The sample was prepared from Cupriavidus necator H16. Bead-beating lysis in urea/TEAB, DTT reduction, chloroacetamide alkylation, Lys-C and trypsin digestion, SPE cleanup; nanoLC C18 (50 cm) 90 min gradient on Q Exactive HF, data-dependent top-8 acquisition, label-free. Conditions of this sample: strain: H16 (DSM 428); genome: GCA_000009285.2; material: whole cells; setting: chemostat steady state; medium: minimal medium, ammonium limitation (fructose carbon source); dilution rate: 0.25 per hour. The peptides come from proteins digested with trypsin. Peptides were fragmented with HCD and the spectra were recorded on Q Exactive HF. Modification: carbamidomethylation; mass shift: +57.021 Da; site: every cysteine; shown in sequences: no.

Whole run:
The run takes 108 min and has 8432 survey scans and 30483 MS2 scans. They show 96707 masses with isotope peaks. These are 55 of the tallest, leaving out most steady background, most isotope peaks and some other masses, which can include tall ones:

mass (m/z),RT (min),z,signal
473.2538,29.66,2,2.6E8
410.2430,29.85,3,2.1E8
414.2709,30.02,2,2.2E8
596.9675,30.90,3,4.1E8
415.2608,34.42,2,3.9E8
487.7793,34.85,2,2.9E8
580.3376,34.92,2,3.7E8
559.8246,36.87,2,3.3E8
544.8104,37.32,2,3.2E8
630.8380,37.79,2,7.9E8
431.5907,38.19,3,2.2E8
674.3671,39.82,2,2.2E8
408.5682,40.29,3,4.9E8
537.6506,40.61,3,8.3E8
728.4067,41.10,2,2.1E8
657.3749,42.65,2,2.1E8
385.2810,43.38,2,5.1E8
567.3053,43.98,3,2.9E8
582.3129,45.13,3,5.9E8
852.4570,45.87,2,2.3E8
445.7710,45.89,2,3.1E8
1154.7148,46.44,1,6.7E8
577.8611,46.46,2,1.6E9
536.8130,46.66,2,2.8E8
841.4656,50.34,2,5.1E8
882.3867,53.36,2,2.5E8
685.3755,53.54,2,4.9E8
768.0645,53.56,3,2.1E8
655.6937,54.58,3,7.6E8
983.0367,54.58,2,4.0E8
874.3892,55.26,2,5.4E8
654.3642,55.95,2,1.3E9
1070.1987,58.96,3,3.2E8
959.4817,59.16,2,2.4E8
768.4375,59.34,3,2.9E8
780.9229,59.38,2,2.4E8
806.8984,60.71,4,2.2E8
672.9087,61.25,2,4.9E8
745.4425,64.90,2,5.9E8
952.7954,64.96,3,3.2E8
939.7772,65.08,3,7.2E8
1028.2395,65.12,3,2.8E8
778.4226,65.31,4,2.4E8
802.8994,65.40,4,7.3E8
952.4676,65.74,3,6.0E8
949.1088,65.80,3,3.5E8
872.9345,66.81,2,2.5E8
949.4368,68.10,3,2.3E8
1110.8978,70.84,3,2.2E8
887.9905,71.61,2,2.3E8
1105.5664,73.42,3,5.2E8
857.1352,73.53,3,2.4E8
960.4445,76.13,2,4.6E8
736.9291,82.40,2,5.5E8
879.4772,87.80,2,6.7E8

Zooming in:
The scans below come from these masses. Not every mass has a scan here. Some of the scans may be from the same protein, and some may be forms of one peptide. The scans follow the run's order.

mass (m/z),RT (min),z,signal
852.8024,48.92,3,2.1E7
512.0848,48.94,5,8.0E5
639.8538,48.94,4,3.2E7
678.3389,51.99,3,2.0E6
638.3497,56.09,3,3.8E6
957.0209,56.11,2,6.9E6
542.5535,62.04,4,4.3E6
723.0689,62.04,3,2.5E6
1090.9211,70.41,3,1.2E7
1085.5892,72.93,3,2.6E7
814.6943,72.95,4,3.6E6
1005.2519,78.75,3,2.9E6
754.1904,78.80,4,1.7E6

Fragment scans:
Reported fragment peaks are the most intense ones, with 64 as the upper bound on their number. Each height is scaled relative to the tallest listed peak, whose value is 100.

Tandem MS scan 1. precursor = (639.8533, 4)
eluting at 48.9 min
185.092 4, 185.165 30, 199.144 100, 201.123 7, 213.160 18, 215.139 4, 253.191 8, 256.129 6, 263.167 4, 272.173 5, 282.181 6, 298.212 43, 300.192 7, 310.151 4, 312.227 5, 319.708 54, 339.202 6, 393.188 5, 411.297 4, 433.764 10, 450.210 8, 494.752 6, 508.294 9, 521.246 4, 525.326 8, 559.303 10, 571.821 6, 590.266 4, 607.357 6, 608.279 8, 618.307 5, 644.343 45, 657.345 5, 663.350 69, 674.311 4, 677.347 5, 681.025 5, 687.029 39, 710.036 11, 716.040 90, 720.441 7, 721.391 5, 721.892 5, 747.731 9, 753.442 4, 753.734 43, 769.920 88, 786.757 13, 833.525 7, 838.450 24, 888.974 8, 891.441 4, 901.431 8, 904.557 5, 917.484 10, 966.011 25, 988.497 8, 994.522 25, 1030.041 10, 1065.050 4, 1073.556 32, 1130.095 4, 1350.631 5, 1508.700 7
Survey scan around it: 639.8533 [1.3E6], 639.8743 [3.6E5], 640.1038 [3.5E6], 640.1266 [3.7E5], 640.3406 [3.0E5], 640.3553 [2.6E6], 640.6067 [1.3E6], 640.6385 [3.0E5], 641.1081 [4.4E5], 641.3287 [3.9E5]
Proposed sequence: VVVLSAGPGTHPIGEFEIDLPRPR
Posterior probability: 99%
Fragment annotation: 272.173 (y2) | 525.326 (y4) | 263.167 (y4^2+) | 319.708 (y5^2+) | 753.442 (y6) | 433.764 (y7^2+) | 571.821 (y9^2+) | 721.391 (y12^2+) | 769.920 (y13^2+) | 838.450 (y14^2+) | 559.303 (y14^3+) | 888.974 (y15^2+) | 917.484 (y16^2+) | 966.011 (y17^2+) | 644.343 (y17^3+) | 994.522 (y18^2+) | 663.350 (y18^3+) | 1030.041 (y19^2+) | 687.029 (y19^3+) | 1073.556 (y20^2+) | 716.040 (y20^3+) | 1130.095 (y21^2+) | 753.734 (y21^3+) | 786.757 (y22^3+) | 199.144 (b2) | 298.212 (b3) | 411.297 (b4) | 508.294 (y4-NH3) | 185.165 (int VL-CO) | 201.123 (int LS) | 213.160 (int VL) | 256.129 (int PGT) | 282.181 (int VLS-H2O) | 300.192 (int VLS) | 312.227 (int VVL) | 393.188 (int PGTH) | 721.892 (y12^2+ M+1)

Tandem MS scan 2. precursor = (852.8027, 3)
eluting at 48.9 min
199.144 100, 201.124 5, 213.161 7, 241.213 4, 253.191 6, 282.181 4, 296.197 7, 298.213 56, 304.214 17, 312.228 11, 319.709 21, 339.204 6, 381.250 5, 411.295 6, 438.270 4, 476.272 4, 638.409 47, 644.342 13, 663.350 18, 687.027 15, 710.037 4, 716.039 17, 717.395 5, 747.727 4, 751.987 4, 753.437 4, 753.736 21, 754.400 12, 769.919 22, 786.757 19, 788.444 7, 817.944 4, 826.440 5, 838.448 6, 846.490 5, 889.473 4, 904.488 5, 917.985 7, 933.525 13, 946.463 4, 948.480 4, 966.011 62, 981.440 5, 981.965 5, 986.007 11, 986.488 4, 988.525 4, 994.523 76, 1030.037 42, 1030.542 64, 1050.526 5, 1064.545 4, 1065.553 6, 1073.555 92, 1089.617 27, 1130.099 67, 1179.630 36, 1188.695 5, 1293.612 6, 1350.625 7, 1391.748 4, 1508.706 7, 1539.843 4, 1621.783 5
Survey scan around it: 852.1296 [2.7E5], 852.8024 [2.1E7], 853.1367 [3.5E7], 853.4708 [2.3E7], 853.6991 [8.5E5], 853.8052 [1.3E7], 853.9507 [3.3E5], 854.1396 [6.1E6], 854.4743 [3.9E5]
Same neutral mass as scan 1, in a different charge state and at about the same time. Shared peaks include that scan's y14^2+, y17^2+, y18^2+, y19^2+, y20^2+, y21^2+, y21^3+ and y22^3+.
Proposed sequence: VVVLSAGPGTHPIGEFEIDLPRPR
Posterior probability: 90%
Fragment annotation: 638.409 (y5) | 319.709 (y5^2+) | 753.437 (y6) | 769.919 (y13^2+) | 838.448 (y14^2+) | 966.011 (y17^2+) | 994.523 (y18^2+) | 1030.037 (y19^2+) | 1073.555 (y20^2+) | 1130.099 (y21^2+) | 753.736 (y21^3+) | 1179.630 (y22^2+) | 786.757 (y22^3+) | 199.144 (b2) | 298.213 (b3) | 411.295 (b4) | 986.007 (y18-NH3^2+) | 1064.545 (y20-H2O^2+) | 201.124 (int LS) | 213.161 (int VL) | 312.228 (int VVL) | 1030.542 (y19^2+ M+1)

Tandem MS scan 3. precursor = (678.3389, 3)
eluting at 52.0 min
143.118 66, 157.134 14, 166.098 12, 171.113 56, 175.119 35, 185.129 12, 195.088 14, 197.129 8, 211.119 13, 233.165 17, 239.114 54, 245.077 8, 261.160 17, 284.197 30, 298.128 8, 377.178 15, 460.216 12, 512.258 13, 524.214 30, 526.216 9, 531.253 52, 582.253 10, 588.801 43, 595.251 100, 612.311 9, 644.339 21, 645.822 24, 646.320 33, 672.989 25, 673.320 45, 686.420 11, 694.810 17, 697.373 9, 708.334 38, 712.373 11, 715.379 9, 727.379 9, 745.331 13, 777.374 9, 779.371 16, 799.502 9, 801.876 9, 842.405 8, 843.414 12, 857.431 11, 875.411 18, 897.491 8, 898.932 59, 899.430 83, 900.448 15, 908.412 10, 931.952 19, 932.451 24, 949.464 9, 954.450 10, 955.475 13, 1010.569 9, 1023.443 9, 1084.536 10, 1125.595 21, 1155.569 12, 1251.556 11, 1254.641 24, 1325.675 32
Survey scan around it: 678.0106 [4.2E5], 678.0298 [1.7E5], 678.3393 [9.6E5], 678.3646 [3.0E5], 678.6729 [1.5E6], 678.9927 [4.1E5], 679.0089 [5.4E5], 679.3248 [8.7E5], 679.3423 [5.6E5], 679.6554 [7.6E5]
Proposed sequence: AVLFITHDLDEAIAM[Oxidation]SDR
Posterior probability: 99%
Fragment annotation: 175.119 (y1) | 377.178 (y3) | 524.214 (y4) | 595.251 (y5) | 298.128 (y5^2+) | 708.334 (y6) | 779.371 (y7) | 908.412 (y8) | 1023.443 (y9) | 1251.556 (y11) | 694.810 (y12^2+) | 745.331 (y13^2+) | 801.876 (y14^2+) | 875.411 (y15^2+) | 931.952 (y16^2+) | 171.113 (b2) | 284.197 (b3) | 897.491 (b8) | 1010.569 (b9) | 1125.595 (b10) | 1254.641 (b11) | 1325.675 (b12) | 460.216 (y4-CH4SO) | 531.253 (y5-CH4SO) | 644.339 (y6-CH4SO) | 715.379 (y7-CH4SO) | 843.414 (y15-CH4SO^2+) | 143.118 (a2) | 157.134 (int AI-CO) | 185.129 (int AI) | 211.119 (int TH-CO) | 233.165 (int LF-CO) | 239.114 (int TH) | 245.077 (int DE) | 261.160 (int LF) | 932.451 (y16^2+ M+1)

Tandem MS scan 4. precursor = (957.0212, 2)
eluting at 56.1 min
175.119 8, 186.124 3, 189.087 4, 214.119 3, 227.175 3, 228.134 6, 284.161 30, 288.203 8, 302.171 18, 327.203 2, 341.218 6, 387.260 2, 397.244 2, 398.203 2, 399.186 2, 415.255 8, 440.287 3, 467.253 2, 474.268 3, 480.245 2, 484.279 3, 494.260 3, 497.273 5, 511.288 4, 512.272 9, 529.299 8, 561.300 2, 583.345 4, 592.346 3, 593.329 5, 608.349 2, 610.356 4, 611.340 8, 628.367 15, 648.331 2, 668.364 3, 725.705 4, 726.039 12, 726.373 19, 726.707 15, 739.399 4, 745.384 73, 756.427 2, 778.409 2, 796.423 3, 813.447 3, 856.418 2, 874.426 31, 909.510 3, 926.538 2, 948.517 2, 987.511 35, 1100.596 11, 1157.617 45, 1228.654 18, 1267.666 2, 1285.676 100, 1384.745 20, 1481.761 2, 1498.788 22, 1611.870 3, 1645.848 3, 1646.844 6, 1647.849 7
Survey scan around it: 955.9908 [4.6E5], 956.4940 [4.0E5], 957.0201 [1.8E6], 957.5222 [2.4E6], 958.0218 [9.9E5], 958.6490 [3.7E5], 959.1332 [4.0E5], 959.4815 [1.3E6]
Proposed sequence: STLLNVGAGLLEPSSGEIR
Posterior probability: 99%
Fragment annotation: 175.119 (y1) | 288.203 (y2) | 474.268 (y4) | 561.300 (y5) | 648.331 (y6) | 745.384 (y7) | 874.426 (y8) | 987.511 (y9) | 494.260 (y9^2+) | 1100.596 (y10) | 1157.617 (y11) | 1228.654 (y12) | 1285.676 (y13) | 1384.745 (y14) | 1498.788 (y15) | 1611.870 (y16) | 189.087 (b2) | 302.171 (b3) | 415.255 (b4) | 529.299 (b5) | 628.367 (b6) | 756.427 (b8) | 813.447 (b9) | 926.538 (b10) | 856.418 (y8-H2O) | 1267.666 (y13-H2O) | 1481.761 (y15-NH3) | 284.161 (b3-H2O) | 397.244 (b4-H2O) | 511.288 (b5-H2O) | 512.272 (b5-NH3) | 610.356 (b6-H2O) | 611.340 (b6-NH3) | 668.364 (b7-NH3) | 739.399 (b8-NH3) | 796.423 (b9-NH3) | 909.510 (b10-NH3) | 387.260 (a4) | 948.517 (p-NH3^2+) | 186.124 (int NV-CO) | 214.119 (int NV) | 227.175 (int LL) | 228.134 (int LN) | 327.203 (int LNV) | 341.218 (int LLN) | 440.287 (int LLNV)

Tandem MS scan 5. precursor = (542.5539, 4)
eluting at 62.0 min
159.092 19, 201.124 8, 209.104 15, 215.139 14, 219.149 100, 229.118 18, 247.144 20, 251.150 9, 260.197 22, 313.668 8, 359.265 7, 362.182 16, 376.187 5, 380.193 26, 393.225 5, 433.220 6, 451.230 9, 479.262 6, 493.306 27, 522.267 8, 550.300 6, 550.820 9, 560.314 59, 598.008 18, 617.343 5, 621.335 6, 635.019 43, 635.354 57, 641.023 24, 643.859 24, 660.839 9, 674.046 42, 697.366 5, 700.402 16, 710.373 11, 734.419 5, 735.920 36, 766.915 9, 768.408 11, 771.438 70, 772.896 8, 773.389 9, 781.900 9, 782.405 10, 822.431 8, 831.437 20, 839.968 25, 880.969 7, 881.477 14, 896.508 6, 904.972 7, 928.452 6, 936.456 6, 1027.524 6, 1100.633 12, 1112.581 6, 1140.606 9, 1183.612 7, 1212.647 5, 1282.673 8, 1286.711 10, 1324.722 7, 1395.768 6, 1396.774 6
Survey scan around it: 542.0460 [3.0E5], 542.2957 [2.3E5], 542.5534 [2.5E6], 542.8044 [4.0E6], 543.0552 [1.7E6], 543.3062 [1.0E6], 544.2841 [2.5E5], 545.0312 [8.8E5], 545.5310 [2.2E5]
Proposed sequence: FVELHAAIWDVLREEVLK
Posterior probability: 99%
Fragment annotation: 260.197 (y2) | 359.265 (y3) | 493.306 (y8^2+) | 1100.633 (y9) | 550.820 (y9^2+) | 1286.711 (y10) | 643.859 (y10^2+) | 700.402 (y11^2+) | 735.920 (y12^2+) | 771.438 (y13^2+) | 839.968 (y14^2+) | 560.314 (y14^3+) | 896.508 (y15^2+) | 598.008 (y15^3+) | 641.023 (y16^3+) | 674.046 (y17^3+) | 247.144 (b2) | 376.187 (b3) | 313.668 (b5^2+) | 697.366 (b6) | 768.408 (b7) | 904.972 (b15^2+) | 766.915 (b13-H2O^2+) | 831.437 (b14-H2O^2+) | 219.149 (a2) | 201.124 (int VE-CO) | 209.104 (int HA) | 229.118 (int VE) | 251.150 (int LH) | 362.182 (int ELH-H2O) | 380.193 (int ELH) | 393.225 (int LHAA) | 451.230 (int ELHA) | 479.262 (int VELH) | 159.092 (imm. W)

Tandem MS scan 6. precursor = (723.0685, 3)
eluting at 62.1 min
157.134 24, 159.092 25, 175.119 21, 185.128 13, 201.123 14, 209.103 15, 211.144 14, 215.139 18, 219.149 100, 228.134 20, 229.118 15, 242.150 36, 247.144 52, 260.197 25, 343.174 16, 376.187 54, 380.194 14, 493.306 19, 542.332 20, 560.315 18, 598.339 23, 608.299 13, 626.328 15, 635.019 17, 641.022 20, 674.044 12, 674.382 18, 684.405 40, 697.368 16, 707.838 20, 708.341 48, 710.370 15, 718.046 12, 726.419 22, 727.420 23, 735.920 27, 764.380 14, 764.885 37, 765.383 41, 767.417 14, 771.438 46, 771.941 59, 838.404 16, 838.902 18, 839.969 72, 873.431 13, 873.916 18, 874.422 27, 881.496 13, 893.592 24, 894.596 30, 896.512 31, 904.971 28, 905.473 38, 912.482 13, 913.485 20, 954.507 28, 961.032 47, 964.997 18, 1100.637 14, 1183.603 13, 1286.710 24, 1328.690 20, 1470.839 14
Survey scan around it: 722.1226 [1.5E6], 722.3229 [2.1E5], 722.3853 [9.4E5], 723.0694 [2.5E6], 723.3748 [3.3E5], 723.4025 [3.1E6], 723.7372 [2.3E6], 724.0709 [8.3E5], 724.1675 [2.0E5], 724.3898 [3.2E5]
Same neutral mass as scan 5, in a different charge state and at about the same time. The peaks in common include that scan's y9, y10, y12^2+, y13^2+, y14^2+, y15^2+, y16^3+ and y17^3+.
Proposed sequence: FVELHAAIWDVLREEVLK
Posterior probability: 99%
Fragment annotation: 260.197 (y2) | 493.306 (y8^2+) | 1100.637 (y9) | 1286.710 (y10) | 1470.839 (y12) | 735.920 (y12^2+) | 771.438 (y13^2+) | 839.969 (y14^2+) | 896.512 (y15^2+) | 961.032 (y16^2+) | 641.022 (y16^3+) | 674.044 (y17^3+) | 247.144 (b2) | 376.187 (b3) | 626.328 (b5) | 697.368 (b6) | 881.496 (b8) | 904.971 (b15^2+) | 954.507 (b16^2+) | 767.417 (b13-NH3^2+) | 219.149 (a2) | 598.339 (a5) | 157.134 (int AI-CO) | 185.128 (int AI) | 201.123 (int VE-CO) | 209.103 (int HA) | 229.118 (int VE) | 380.194 (int ELH) | 159.092 (imm. W) | 674.382 (y17^3+ M+1) | 771.941 (y13^2+ M+1) | 905.473 (b15^2+ M+1)
Apparently also in the isolation window: RADGRLPEGFDAELM[Oxidation]ALLDAPSPLQGK/4 at m/z 721.62, with 343.174 (b3) | 542.332 (y5) | 726.419 (y7) | 912.482 (y9)

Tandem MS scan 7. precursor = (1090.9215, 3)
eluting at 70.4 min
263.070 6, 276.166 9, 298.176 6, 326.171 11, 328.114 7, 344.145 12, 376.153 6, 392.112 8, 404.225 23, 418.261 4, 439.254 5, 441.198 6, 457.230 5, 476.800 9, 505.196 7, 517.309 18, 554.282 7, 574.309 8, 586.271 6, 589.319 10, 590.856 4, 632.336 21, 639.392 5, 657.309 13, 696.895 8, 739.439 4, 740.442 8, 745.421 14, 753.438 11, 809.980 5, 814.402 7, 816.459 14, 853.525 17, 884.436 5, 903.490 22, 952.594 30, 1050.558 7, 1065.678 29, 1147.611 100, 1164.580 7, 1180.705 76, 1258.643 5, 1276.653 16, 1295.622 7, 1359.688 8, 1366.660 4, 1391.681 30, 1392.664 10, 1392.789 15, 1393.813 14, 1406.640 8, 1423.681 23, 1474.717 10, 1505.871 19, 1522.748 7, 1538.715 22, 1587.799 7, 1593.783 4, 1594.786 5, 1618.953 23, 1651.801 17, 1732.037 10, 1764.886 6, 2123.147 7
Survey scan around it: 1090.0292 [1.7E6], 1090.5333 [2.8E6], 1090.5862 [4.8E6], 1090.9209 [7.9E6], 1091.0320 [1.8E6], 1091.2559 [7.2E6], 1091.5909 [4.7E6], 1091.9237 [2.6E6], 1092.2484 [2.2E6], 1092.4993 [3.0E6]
Proposed sequence: RVALAQTLVLDPDIILM[Oxidation]DEPFSALDIQTR at M+1
Posterior probability: 99%
Fragment annotation: 276.166 (y2) | 404.225 (y3) | 517.309 (y4) | 632.336 (y5) | 745.421 (y6) | 816.459 (y7) | 903.490 (y8) | 1050.558 (y9) | 1147.611 (y10) | 574.309 (y10^2+) | 1276.653 (y11) | 1391.681 (y12) | 1538.715 (y13) | 1651.801 (y14) | 1764.886 (y15) | 639.392 (b6) | 740.442 (b7) | 853.525 (b8) | 952.594 (b9) | 476.800 (b9^2+) | 1065.678 (b10) | 1180.705 (b11) | 590.856 (b11^2+) | 1392.789 (b13) | 696.895 (b13^2+) | 1505.871 (b14) | 753.438 (b14^2+) | 1618.953 (b15) | 809.980 (b15^2+) | 1732.037 (b16) | 2123.147 (b19) | 1258.643 (y11-H2O) | 1474.717 (y13-CH4SO) | 1587.799 (y14-CH4SO) | 418.261 (b8-H2O^2+) | 263.070 (int M[Oxidation]D) | 326.171 (int LDP) | 328.114 (int DPD) | 376.153 (int LM[Oxidation]D) | 392.112 (int M[Oxidation]DE) | 439.254 (int PDII) | 441.198 (int LDPD) | 505.196 (int LM[Oxidation]DE)

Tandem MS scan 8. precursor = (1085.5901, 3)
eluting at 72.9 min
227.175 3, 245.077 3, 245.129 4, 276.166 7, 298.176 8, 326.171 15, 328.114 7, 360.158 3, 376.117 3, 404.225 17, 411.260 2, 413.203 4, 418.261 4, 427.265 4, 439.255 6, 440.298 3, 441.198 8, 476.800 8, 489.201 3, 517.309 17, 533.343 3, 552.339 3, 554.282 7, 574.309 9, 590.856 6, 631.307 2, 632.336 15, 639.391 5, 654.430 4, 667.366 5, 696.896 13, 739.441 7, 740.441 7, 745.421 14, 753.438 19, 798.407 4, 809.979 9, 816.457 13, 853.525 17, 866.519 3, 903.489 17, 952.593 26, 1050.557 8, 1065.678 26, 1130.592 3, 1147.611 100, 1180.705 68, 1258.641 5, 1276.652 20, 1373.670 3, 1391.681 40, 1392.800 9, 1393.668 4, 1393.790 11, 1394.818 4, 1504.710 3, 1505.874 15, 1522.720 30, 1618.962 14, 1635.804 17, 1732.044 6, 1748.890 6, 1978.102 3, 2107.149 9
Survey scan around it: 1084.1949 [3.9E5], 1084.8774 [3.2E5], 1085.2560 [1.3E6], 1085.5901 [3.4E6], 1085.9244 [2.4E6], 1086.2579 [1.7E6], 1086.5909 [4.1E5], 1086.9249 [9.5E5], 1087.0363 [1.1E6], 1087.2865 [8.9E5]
Proposed sequence: RVALAQTLVLDPDIILMDEPFSALDIQTR at M+1
Posterior probability: 99%
Fragment annotation: 276.166 (y2) | 404.225 (y3) | 517.309 (y4) | 632.336 (y5) | 745.421 (y6) | 816.457 (y7) | 903.489 (y8) | 1050.557 (y9) | 1147.611 (y10) | 574.309 (y10^2+) | 1276.652 (y11) | 1391.681 (y12) | 1522.720 (y13) | 1635.804 (y14) | 1748.890 (y15) | 440.298 (b4) | 639.391 (b6) | 740.441 (b7) | 853.525 (b8) | 427.265 (b8^2+) | 952.593 (b9) | 476.800 (b9^2+) | 1065.678 (b10) | 533.343 (b10^2+) | 1180.705 (b11) | 590.856 (b11^2+) | 696.896 (b13^2+) | 1505.874 (b14) | 753.438 (b14^2+) | 1618.962 (b15) | 809.979 (b15^2+) | 1732.044 (b16) | 866.519 (b16^2+) | 1978.102 (b18) | 2107.149 (b19) | 1130.592 (y10-NH3) | 1258.641 (y11-H2O) | 1373.670 (y12-H2O) | 1504.710 (y13-H2O) | 418.261 (b8-H2O^2+) | 227.175 (int II) | 245.077 (int DE) | 245.129 (int PF) | 326.171 (int LDP) | 328.114 (int DPD) | 360.158 (int LMD) | 376.117 (int MDE) | 439.255 (int PDII) | 441.198 (int LDPD) | 489.201 (int LMDE) | 552.339 (int PDIIL) | 631.307 (int PFSALD)

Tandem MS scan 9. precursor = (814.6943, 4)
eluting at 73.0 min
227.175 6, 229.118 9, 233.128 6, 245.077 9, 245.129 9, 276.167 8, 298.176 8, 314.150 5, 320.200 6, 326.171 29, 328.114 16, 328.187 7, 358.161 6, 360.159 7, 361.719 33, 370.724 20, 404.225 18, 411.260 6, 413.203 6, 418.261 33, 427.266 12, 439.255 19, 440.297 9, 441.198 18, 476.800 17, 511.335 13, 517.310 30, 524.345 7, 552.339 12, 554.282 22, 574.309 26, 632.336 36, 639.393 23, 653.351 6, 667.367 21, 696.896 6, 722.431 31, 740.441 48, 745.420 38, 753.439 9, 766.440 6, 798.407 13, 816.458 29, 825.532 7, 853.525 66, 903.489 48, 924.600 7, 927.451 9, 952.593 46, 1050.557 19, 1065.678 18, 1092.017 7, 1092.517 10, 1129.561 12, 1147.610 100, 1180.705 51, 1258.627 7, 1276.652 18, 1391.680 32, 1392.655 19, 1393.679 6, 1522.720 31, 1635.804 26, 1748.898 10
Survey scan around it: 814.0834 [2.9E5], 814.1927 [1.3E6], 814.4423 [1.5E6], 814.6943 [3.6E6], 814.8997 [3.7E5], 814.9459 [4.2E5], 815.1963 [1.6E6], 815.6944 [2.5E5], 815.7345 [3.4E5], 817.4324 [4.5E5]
Proposed sequence: RVALAQTLVLDPDIILMDEPFSALDIQTR at M+2
Posterior probability: 99%
Fragment annotation: 276.167 (y2) | 404.225 (y3) | 517.310 (y4) | 632.336 (y5) | 745.420 (y6) | 816.458 (y7) | 903.489 (y8) | 1050.557 (y9) | 1147.610 (y10) | 574.309 (y10^2+) | 1276.652 (y11) | 1391.680 (y12) | 1522.720 (y13) | 1635.804 (y14) | 1748.898 (y15) | 440.297 (b4) | 511.335 (b5) | 639.393 (b6) | 320.200 (b6^2+) | 740.441 (b7) | 370.724 (b7^2+) | 853.525 (b8) | 427.266 (b8^2+) | 952.593 (b9) | 476.800 (b9^2+) | 1065.678 (b10) | 1180.705 (b11) | 696.896 (b13^2+) | 753.439 (b14^2+) | 722.431 (b7-H2O) | 361.719 (b7-H2O^2+) | 418.261 (b8-H2O^2+) | 825.532 (a8) | 924.600 (a9) | 227.175 (int II) | 229.118 (int LD) | 245.077 (int DE) | 245.129 (int PF) | 326.171 (int LDP) | 328.114 (int DPD) | 328.187 (int VLD) | 360.159 (int LMD) | 439.255 (int PDII) | 441.198 (int LDPD) | 552.339 (int PDIIL)

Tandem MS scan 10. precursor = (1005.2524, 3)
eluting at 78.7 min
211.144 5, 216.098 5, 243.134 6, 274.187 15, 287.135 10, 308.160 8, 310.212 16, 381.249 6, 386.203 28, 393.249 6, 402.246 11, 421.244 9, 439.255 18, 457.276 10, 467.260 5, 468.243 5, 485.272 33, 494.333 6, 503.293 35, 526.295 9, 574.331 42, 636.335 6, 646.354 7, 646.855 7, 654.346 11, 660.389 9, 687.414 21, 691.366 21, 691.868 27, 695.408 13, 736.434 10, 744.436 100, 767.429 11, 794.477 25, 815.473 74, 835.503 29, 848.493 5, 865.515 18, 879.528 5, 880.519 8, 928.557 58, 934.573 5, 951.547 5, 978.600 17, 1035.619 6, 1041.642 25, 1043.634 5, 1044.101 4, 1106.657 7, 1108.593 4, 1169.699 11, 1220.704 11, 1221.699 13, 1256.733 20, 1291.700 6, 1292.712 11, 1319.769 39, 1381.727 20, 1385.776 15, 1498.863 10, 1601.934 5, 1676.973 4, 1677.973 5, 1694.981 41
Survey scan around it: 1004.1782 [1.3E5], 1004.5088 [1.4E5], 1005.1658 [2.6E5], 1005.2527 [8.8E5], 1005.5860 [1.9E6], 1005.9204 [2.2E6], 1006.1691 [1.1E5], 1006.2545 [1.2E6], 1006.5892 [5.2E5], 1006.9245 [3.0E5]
Proposed sequence: VTGQVPLVALGANVPVLESQLLAGLATQVR
Posterior probability: 99%
Fragment annotation: 274.187 (y2) | 402.246 (y3) | 503.293 (y4) | 574.331 (y5) | 687.414 (y6) | 744.436 (y7) | 815.473 (y8) | 928.557 (y9) | 1041.642 (y10) | 1169.699 (y11) | 1256.733 (y12) | 1385.776 (y13) | 1498.863 (y14) | 1694.981 (y16) | 386.203 (b4) | 485.272 (b5) | 695.408 (b7) | 794.477 (b8) | 865.515 (b9) | 978.600 (b10) | 1035.619 (b11) | 1106.657 (b12) | 1220.704 (b13) | 1319.769 (b14) | 1676.973 (y16-H2O) | 467.260 (b5-H2O) | 468.243 (b5-NH3) | 848.493 (b9-NH3) | 457.276 (a5) | 211.144 (int PL) | 216.098 (int SQ) | 243.134 (int LE) | 287.135 (int TGQ) | 310.212 (int VPL) | 381.249 (int PLVA) | 439.255 (int PVLE) | 494.333 (int PLVAL) | 654.346 (int PVLESQ) | 1221.699 (b13 M+1) | 1677.973 (y16-H2O M+1)

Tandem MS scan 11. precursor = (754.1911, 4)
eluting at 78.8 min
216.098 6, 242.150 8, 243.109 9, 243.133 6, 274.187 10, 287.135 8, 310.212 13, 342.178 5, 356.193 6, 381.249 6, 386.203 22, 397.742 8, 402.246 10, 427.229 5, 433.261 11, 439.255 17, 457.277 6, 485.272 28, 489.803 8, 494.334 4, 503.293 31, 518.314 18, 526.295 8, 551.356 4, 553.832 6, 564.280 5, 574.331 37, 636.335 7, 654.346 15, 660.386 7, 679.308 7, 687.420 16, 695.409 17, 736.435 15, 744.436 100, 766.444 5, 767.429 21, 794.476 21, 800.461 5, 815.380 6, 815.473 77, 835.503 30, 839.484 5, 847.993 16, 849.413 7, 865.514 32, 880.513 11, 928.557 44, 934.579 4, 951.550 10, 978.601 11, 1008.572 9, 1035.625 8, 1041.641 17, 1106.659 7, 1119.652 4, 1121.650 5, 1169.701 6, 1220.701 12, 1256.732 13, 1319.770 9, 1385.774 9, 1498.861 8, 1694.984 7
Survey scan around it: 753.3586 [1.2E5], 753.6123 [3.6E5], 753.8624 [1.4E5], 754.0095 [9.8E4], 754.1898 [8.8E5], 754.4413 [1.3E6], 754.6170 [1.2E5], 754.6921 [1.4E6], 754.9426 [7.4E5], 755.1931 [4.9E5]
The same neutral mass as scan 10, at another charge and at about the same time. The peaks in common include scan 10's y8, y9, y10, y11, y12, y13, y14 and y16.
Proposed sequence: VTGQVPLVALGANVPVLESQLLAGLATQVR
Posterior probability: 99%
Fragment annotation: 274.187 (y2) | 402.246 (y3) | 503.293 (y4) | 574.331 (y5) | 687.420 (y6) | 744.436 (y7) | 815.473 (y8) | 928.557 (y9) | 1041.641 (y10) | 1169.701 (y11) | 1256.732 (y12) | 1385.774 (y13) | 1498.861 (y14) | 1694.984 (y16) | 847.993 (y16^2+) | 386.203 (b4) | 485.272 (b5) | 695.409 (b7) | 794.476 (b8) | 865.514 (b9) | 978.601 (b10) | 1035.625 (b11) | 1106.659 (b12) | 1220.701 (b13) | 1319.770 (b14) | 839.484 (y16-NH3^2+) | 457.277 (a5) | 216.098 (int SQ) | 242.150 (int QL) | 243.109 (int GAN) | 243.133 (int LE) | 287.135 (int TGQ) | 310.212 (int VPL) | 342.178 (int GANV) | 356.193 (int LGAN) | 381.249 (int PLVA) | 439.255 (int PVLE) | 494.334 (int PLVAL) | 551.356 (int PLVALG) | 654.346 (int PVLESQ)

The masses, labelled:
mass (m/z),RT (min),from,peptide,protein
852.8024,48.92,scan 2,VVVLSAGPGTHPIGEFEIDLPRPR,ABC transporter ATP-binding protein (Q0K944)
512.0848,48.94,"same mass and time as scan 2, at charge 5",VVVLSAGPGTHPIGEFEIDLPRPR,ABC transporter ATP-binding protein (Q0K944)
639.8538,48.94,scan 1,VVVLSAGPGTHPIGEFEIDLPRPR,ABC transporter ATP-binding protein (Q0K944)
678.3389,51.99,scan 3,AVLFITHDLDEAIAM[Oxidation]SDR,ABC transporter ATP-binding protein (Q0K944)
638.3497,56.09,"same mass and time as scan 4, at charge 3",STLLNVGAGLLEPSSGEIR,ABC transporter ATP-binding protein (Q0K944)
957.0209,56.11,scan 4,STLLNVGAGLLEPSSGEIR,ABC transporter ATP-binding protein (Q0K944)
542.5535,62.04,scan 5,FVELHAAIWDVLREEVLK,ABC transporter ATP-binding protein (Q0K944)
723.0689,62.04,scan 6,FVELHAAIWDVLREEVLK,ABC transporter ATP-binding protein (Q0K944)
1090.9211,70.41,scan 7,RVALAQTLVLDPDIILM[Oxidation]DEPFSALDIQTR at M+1,ABC transporter ATP-binding protein (Q0K944)
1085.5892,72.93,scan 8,RVALAQTLVLDPDIILMDEPFSALDIQTR at M+1,ABC transporter ATP-binding protein (Q0K944)
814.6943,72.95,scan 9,RVALAQTLVLDPDIILMDEPFSALDIQTR at M+2,ABC transporter ATP-binding protein (Q0K944)
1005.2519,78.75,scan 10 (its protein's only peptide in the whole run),VTGQVPLVALGANVPVLESQLLAGLATQVR,cpaB2 (rests on one peptide)
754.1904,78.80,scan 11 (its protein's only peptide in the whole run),VTGQVPLVALGANVPVLESQLLAGLATQVR,cpaB2 (rests on one peptide)

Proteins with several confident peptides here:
- Scans 1, 2, 3, 4, 5, 6, 7, 8 and 9: 5 peptides of ABC transporter ATP-binding protein (H16_A2382, Q0K944). These scans cover residues 52-70, 147-175, 192-233 and 244-261 of its 270 residues.